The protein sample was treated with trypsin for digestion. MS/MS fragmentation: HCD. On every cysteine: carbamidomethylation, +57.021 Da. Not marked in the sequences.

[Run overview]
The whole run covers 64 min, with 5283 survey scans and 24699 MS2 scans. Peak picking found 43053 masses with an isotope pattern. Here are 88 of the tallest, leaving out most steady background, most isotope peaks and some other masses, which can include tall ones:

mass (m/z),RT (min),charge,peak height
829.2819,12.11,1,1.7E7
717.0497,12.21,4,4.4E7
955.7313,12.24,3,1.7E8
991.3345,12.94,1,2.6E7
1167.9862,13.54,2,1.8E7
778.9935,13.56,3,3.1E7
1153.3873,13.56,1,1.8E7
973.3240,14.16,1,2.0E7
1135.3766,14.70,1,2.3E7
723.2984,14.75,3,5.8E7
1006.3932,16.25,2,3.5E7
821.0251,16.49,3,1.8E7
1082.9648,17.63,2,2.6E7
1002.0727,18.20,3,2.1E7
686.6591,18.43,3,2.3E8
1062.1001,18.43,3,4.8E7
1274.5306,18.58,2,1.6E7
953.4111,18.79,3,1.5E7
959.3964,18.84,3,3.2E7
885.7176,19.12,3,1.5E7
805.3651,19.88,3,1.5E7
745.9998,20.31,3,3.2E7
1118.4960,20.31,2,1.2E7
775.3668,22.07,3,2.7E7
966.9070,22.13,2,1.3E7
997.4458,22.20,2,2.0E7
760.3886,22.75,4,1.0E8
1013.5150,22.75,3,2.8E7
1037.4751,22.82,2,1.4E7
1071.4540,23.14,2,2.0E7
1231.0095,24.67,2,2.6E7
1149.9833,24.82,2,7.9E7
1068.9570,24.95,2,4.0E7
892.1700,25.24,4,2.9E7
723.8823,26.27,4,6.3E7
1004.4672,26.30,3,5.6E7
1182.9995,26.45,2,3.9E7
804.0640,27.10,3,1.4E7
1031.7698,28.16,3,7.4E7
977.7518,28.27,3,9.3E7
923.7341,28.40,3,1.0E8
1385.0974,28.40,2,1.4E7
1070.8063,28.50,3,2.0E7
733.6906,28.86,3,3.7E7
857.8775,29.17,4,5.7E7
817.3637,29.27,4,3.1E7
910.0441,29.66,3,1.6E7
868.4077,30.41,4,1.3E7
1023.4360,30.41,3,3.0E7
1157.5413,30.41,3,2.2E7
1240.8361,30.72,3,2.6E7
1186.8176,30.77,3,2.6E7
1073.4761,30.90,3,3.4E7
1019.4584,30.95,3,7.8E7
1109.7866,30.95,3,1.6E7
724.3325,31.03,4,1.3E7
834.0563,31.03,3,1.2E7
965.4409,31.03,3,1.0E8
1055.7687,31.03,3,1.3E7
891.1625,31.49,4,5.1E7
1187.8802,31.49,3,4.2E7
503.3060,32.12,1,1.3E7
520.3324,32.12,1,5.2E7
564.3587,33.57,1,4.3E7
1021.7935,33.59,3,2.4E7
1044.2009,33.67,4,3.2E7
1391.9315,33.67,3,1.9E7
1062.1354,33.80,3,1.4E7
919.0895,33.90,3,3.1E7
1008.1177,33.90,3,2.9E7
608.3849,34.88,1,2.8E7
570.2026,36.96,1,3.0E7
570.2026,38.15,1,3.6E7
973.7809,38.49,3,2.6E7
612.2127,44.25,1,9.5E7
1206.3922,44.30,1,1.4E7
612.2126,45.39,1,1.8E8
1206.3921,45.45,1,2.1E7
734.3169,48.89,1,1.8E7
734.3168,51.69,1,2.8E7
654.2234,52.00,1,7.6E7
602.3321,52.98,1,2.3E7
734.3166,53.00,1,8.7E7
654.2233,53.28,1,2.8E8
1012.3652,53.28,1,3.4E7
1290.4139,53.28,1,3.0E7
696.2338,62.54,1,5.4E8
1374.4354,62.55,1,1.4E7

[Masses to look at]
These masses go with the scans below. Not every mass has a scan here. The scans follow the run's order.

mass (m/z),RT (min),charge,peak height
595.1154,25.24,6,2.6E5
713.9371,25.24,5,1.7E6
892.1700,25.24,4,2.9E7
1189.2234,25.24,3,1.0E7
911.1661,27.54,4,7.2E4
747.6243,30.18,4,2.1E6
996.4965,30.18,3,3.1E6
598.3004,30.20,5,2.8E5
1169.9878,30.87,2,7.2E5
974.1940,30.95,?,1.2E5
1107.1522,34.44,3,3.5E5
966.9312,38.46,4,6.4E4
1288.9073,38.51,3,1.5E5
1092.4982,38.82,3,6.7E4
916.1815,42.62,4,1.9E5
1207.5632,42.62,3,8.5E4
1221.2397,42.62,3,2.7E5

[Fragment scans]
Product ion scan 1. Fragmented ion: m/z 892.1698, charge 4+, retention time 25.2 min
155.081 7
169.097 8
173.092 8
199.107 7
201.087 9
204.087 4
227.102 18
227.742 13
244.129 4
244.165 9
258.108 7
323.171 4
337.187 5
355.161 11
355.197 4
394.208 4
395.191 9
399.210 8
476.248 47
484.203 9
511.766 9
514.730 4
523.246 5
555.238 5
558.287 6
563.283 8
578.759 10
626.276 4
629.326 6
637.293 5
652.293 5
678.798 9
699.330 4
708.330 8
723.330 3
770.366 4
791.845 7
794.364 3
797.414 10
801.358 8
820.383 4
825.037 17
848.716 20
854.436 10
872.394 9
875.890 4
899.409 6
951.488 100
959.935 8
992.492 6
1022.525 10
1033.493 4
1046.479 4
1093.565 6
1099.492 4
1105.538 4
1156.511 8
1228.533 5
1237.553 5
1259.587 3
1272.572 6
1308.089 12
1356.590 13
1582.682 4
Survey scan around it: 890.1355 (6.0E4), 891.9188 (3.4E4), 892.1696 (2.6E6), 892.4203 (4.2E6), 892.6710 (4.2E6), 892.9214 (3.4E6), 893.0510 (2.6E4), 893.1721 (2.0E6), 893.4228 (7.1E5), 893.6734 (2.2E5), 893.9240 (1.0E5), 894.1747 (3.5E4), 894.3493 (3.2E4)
Sequence: AEPEKSEGAAEEQPEPAPAPEQEAAAPGPAAGGEAPK
Conf.: probable, 90%
Peak annotations: 244.165 y2, 558.287 y6, 629.326 y7, 797.414 y9, 399.210 y9(2+), 854.436 y10, 951.488 y11, 476.248 y11(2+), 1022.525 y12, 511.766 y12(2+), 1093.565 y13, 992.492 y22(2+), 1105.538 y24(2+), 201.087 b2, 899.409 b9, 1099.492 b11, 1228.533 b12, 1356.590 b13, 678.798 b13(2+), 1582.682 b15, 791.845 b15(2+), 875.890 b17(2+), 959.935 b19(2+), 1272.572 b25(2+), 1308.089 b26(2+), 173.092 a2, 155.081 internal-PG, 169.097 internal-PA, 199.107 internal-EP-CO, 227.102 internal-EP, 258.108 internal-EQ, 323.171 internal-APGP, 337.187 internal-PAPA, 355.161 internal-EQP, 355.197 internal-PEK, 394.208 internal-PGPAA, 395.191 internal-PEPA, 484.203 internal-EEQP, 555.238 internal-PEQEA, 563.283 internal-PEPAPA, 626.276 internal-PEQEAA, 652.293 internal-PAPEQE

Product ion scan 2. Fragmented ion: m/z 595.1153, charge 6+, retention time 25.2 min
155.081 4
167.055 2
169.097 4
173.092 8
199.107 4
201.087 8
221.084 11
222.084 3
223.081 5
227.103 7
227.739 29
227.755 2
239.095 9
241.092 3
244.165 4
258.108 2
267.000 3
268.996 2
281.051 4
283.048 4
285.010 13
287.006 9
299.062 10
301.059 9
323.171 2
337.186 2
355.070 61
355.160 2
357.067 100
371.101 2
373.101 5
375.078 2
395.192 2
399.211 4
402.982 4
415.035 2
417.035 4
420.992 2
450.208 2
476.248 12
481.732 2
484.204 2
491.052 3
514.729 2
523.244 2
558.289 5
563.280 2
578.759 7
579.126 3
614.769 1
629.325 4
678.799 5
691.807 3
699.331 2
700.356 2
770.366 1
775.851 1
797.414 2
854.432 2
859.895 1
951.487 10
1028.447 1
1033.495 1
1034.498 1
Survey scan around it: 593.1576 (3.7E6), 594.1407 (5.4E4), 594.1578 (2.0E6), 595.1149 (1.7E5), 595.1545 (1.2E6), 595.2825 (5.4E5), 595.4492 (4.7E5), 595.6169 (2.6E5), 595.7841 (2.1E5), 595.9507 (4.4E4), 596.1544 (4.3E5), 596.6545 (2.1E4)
Same neutral mass as scan 1, in a different charge state and at about the same time. Shared peaks include scan 1's y2, y6, y7, y9, y9(2+), y10, y11 and y11(2+).
Sequence: AEPEKSEGAAEEQPEPAPAPEQEAAAPGPAAGGEAPK
Conf.: probable, 90%
Peak annotations: 244.165 y2, 558.289 y6, 629.325 y7, 700.356 y8, 797.414 y9, 399.211 y9(2+), 854.432 y10, 951.487 y11, 476.248 y11(2+), 201.087 b2, 450.208 b9(2+), 614.769 b12(2+), 678.799 b13(2+), 173.092 a2

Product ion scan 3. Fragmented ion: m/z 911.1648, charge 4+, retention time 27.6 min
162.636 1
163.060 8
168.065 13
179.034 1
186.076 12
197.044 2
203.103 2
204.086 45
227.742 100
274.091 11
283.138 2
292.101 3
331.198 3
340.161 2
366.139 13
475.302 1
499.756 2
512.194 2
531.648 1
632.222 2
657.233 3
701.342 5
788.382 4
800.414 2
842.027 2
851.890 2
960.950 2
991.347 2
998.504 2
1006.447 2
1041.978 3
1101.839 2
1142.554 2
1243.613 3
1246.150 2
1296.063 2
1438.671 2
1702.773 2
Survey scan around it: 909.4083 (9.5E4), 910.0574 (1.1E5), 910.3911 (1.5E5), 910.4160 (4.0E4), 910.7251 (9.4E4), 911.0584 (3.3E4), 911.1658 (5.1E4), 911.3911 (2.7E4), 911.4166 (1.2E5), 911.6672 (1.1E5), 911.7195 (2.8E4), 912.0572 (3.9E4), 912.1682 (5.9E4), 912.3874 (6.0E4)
Sequence: GPGQMTTNADTDGDSYKDKTESVTSGPLSPEGSPSK
Conf.: possible, 60%
Peak annotations: 331.198 y3, 701.342 y7, 788.382 y8, 998.504 y10, 499.756 y10(2+), 1142.554 y12, 1243.613 y13, 340.161 b4

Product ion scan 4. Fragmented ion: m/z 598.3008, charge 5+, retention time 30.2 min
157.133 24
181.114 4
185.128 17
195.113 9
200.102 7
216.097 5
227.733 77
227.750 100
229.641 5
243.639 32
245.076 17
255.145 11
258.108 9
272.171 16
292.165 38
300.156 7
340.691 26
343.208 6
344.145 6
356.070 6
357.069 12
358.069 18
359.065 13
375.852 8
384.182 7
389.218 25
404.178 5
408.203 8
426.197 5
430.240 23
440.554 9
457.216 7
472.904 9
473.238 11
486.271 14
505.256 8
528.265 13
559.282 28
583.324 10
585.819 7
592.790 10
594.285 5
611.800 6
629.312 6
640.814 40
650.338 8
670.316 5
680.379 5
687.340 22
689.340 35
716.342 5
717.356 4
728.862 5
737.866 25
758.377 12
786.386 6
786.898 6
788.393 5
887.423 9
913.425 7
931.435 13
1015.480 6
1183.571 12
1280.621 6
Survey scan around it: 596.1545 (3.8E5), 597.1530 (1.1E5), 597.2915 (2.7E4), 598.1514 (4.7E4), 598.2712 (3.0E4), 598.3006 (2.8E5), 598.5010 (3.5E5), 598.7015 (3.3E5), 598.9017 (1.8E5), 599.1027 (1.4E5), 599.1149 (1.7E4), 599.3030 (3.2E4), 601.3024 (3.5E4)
Sequence: ALDEVTSSQPPPPPPPPPPAQEAQESAPR
Conf.: confident, 99%
Peak annotations: 272.171 y2, 343.208 y3, 430.240 y4, 559.282 y5, 687.340 y6, 758.377 y7, 887.423 y8, 1015.480 y9, 1183.571 y11, 1280.621 y12, 640.814 y12(2+), 689.340 y13(2+), 737.866 y14(2+), 786.386 y15(2+), 185.128 b2, 300.156 b3, 528.265 b5, 629.312 b6, 716.342 b7, 931.435 b9, 255.145 y2-NH3, 670.316 y6-NH3, 728.862 y14-H2O(2+), 913.425 b9-H2O, 157.133 a2, 292.165 internal-PPP, 344.145 internal-DEV, 389.218 internal-PPPP, 404.178 internal-TSSQ, 426.197 internal-PAQE, 486.271 internal-PPPPP, 583.324 internal-PPPPPP, 594.285 internal-PPAQEA

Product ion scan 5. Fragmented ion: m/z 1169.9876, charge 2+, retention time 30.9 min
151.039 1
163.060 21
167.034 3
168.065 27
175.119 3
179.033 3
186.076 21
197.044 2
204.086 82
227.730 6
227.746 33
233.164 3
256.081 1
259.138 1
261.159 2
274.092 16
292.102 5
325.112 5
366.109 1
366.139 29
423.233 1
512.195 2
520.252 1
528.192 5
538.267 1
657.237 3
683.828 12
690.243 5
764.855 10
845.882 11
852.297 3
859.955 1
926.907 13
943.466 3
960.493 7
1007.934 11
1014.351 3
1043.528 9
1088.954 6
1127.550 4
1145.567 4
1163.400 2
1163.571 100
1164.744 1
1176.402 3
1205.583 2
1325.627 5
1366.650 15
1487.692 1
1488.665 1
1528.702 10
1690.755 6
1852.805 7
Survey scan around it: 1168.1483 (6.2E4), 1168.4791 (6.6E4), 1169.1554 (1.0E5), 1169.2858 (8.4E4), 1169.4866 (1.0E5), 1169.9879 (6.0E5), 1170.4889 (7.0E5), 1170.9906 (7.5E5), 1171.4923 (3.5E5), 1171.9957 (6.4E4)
Sequence: FLYNFTR, glycosylated (about 1378 Da of glycan, composition uncertain)
Conf.: probable, 90%
Peak annotations: 175.119 y1, 423.233 y3, 261.159 b2, 538.267 b4, 259.138 y2-NH3, 520.252 b4-H2O, 233.164 a2, 168.065 HexNAc-2H2O, 186.076 HexNAc-H2O, 204.086 HexNAc, 366.139 HexHexNAc, 528.192 Hex2HexNAc, 683.828 Y2(2+), 764.855 Y3(2+), 845.882 Y4(2+), 926.907 Y5(2+), 960.493 Y0, 1163.571 Y1, 1366.650 Y2, 1528.702 Y3, 1690.755 Y4, 1852.805 Y5

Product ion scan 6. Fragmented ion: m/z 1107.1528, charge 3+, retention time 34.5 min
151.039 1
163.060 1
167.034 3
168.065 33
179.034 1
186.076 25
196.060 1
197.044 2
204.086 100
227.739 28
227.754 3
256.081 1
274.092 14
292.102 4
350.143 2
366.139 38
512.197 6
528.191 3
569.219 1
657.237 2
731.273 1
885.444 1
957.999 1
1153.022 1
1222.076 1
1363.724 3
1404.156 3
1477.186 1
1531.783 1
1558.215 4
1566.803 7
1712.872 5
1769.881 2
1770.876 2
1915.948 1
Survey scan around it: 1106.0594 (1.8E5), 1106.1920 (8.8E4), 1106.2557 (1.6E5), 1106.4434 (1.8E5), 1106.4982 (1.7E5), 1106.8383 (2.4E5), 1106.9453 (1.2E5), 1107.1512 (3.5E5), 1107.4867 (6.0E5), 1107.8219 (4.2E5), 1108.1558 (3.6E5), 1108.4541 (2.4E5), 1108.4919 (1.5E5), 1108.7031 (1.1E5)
Sequence: no confident match

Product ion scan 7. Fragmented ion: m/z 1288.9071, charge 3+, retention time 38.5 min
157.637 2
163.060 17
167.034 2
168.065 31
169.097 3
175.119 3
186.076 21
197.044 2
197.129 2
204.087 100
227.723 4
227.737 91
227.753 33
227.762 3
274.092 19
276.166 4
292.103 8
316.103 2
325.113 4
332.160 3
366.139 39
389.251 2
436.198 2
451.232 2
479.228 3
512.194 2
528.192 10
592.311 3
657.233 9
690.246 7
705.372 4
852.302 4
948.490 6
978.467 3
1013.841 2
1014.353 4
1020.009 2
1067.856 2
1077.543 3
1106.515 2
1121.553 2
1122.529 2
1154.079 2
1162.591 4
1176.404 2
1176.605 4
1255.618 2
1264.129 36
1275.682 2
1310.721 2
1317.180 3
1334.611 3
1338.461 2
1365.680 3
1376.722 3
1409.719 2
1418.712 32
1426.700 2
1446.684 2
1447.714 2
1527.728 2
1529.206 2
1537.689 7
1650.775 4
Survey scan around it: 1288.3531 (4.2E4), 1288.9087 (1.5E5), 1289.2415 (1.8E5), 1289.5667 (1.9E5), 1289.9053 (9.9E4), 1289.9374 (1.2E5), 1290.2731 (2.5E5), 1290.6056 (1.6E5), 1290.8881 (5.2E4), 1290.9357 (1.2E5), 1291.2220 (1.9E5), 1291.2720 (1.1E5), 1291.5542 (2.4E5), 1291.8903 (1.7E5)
Sequence: ITAPAYFILGGNQSGEGCVITR carrying about 1541 Da of N-glycan of unsettled composition
Conf.: probable, 90%
Peak annotations: 175.119 y1, 276.166 y2, 389.251 y3, 705.372 y6, 978.467 y9, 1334.611 y13, 1020.009 y19(2+), 197.129 b2-H2O, 168.065 HexNAc-2H2O, 186.076 HexNAc-H2O, 204.087 HexNAc, 366.139 HexHexNAc, 528.192 Hex2HexNAc, 1162.591 Y0(2+), 1264.129 Y1(2+), 1365.680 Y2(2+), 1446.684 Y3(2+), 1527.728 Y4(2+), 169.097 internal-AP, 332.160 internal-PAY, 479.228 internal-PAYF, 592.311 internal-PAYFI

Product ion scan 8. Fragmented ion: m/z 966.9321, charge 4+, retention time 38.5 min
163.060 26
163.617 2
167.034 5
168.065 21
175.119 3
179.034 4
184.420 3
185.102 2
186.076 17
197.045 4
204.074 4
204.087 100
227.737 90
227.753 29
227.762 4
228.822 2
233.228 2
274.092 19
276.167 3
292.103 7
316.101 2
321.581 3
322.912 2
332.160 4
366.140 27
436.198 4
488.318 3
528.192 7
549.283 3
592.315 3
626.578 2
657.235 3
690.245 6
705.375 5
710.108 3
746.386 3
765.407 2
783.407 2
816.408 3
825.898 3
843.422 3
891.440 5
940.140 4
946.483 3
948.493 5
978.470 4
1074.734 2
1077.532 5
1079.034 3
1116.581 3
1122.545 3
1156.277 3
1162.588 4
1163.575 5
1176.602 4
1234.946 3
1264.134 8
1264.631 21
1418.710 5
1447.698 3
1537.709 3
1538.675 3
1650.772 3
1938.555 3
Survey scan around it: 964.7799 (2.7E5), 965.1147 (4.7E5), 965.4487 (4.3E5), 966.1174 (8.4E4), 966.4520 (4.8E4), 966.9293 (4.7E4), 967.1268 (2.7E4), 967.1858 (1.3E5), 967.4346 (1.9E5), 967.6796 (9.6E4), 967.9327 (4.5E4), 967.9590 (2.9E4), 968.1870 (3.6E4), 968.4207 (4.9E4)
Sequence: ITAPAYFILGGNQSGEGCVITR plus an N-glycan near 1541 Da; its composition is open
Conf.: probable, 90%
Peak annotations: 175.119 y1, 276.167 y2, 488.318 y4, 705.375 y6, 891.440 y8, 978.470 y9, 1447.698 y14, 816.408 y7-H2O, 746.386 b7-H2O, 168.065 HexNAc-2H2O, 186.076 HexNAc-H2O, 204.087 HexNAc, 366.140 HexHexNAc, 528.192 Hex2HexNAc, 1162.588 Y0(2+), 1264.134 Y1(2+), 332.160 internal-PAY, 592.315 internal-PAYFI, 1264.631 Y1(2+) M+1

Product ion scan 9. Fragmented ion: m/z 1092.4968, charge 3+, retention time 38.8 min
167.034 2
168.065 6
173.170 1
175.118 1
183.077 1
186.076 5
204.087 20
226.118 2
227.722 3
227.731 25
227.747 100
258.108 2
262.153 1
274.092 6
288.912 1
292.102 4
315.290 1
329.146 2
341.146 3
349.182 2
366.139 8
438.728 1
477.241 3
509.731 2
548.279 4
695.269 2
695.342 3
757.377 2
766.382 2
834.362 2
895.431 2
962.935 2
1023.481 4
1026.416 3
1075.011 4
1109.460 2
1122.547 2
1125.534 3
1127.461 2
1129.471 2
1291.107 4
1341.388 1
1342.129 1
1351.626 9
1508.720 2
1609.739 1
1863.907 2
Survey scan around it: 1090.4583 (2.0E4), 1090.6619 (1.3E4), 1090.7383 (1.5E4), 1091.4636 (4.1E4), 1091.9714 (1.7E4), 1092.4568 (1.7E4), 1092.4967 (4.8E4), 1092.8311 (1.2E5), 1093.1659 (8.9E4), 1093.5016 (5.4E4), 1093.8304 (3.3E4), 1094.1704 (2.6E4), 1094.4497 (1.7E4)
Sequence: STSACSTPAYTPQDSLTGVGGDVQEAFAQSSR
Conf.: probable, 90%
Peak annotations: 175.118 y1, 262.153 y2, 349.182 y3, 477.241 y4, 548.279 y5, 695.342 y6, 766.382 y7, 895.431 y8, 1023.481 y9, 1122.547 y10, 1351.626 y13, 1075.011 y21(2+), 1125.534 y22(2+), 1291.107 y25(2+), 695.269 b7, 1026.416 b10, 1127.461 b11, 258.108 b3-H2O, 329.146 b4-H2O, 1109.460 b11-H2O, 341.146 internal-PQD

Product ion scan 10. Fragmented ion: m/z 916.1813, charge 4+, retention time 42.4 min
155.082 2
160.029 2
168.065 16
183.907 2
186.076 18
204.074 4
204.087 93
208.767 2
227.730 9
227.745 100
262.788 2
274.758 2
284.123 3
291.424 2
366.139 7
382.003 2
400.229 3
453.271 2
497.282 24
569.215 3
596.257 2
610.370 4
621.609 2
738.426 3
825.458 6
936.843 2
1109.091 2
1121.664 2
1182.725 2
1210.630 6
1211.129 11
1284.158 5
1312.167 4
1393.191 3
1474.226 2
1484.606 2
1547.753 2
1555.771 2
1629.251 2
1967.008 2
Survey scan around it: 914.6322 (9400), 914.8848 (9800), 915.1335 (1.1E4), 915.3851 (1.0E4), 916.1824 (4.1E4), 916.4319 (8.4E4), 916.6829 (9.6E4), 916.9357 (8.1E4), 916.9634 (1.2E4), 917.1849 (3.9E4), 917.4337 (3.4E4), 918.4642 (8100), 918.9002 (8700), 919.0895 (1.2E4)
Sequence: IGPGEPLELLCNVSGALPPAGR plus an N-glycan near 1445 Da; its composition is open
Conf.: probable, 90%
Peak annotations: 400.229 y4, 497.282 y5, 610.370 y6, 738.426 y8, 825.458 y9, 168.065 HexNAc-2H2O, 186.076 HexNAc-H2O, 204.087 HexNAc, 366.139 HexHexNAc, 1109.091 Y0(2+), 1210.630 Y1(2+), 1312.167 Y2(2+), 1393.191 Y3(2+), 1474.226 Y4(2+), 155.082 internal-GP, 284.123 internal-PGE, 453.271 internal-PLEL, 1211.129 Y1(2+) M+1

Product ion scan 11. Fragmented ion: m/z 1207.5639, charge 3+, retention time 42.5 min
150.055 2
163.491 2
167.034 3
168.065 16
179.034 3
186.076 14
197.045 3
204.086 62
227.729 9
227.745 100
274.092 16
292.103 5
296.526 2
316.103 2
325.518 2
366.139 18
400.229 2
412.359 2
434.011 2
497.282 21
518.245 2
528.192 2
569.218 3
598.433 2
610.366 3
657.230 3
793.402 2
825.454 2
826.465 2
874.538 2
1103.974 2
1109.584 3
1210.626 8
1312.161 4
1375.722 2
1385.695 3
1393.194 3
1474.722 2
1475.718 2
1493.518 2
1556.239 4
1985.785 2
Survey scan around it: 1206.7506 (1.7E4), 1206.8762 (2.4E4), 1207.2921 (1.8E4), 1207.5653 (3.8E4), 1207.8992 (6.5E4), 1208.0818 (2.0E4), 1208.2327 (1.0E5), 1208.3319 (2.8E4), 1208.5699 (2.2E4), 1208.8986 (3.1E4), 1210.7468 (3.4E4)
Sequence: IGPGEPLELLCNVSGALPPAGR with an N-glycan of about 1404 Da, composition not settled
Conf.: probable, 90%
Peak annotations: 400.229 y4, 497.282 y5, 610.366 y6, 825.454 y9, 793.402 b8, 168.065 HexNAc-2H2O, 186.076 HexNAc-H2O, 204.086 HexNAc, 366.139 HexHexNAc, 528.192 Hex2HexNAc, 1210.626 Y1(2+), 1312.161 Y2(2+), 1393.194 Y3(2+)

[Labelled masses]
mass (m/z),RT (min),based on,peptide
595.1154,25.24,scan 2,AEPEKSEGAAEEQPEPAPAPEQEAAAPGPAAGGEAPK
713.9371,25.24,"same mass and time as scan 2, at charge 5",AEPEKSEGAAEEQPEPAPAPEQEAAAPGPAAGGEAPK
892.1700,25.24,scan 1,AEPEKSEGAAEEQPEPAPAPEQEAAAPGPAAGGEAPK
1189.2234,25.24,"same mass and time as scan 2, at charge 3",AEPEKSEGAAEEQPEPAPAPEQEAAAPGPAAGGEAPK
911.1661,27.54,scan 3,GPGQMTTNADTDGDSYKDKTESVTSGPLSPEGSPSK (uncertain)
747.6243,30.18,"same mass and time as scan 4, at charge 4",ALDEVTSSQPPPPPPPPPPAQEAQESAPR
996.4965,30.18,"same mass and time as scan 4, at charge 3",ALDEVTSSQPPPPPPPPPPAQEAQESAPR
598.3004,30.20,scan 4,ALDEVTSSQPPPPPPPPPPAQEAQESAPR
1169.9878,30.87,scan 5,"FLYNFTR, glycosylated (about 1378 Da of glycan, composition uncertain)"
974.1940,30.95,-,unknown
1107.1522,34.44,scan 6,unknown
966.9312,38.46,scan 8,ITAPAYFILGGNQSGEGCVITR plus an N-glycan near 1541 Da; its composition is open
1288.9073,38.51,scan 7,"ITAPAYFILGGNQSGEGCVITR with an N-glycan of about 1541 Da, composition not settled"
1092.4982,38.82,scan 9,STSACSTPAYTPQDSLTGVGGDVQEAFAQSSR
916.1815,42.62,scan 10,"IGPGEPLELLCNVSGALPPAGR, glycosylated (about 1445 Da of glycan, composition uncertain)"
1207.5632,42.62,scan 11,IGPGEPLELLCNVSGALPPAGR carrying about 1404 Da of N-glycan of unsettled composition
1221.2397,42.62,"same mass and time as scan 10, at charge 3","IGPGEPLELLCNVSGALPPAGR with an N-glycan of about 1445 Da, composition not settled"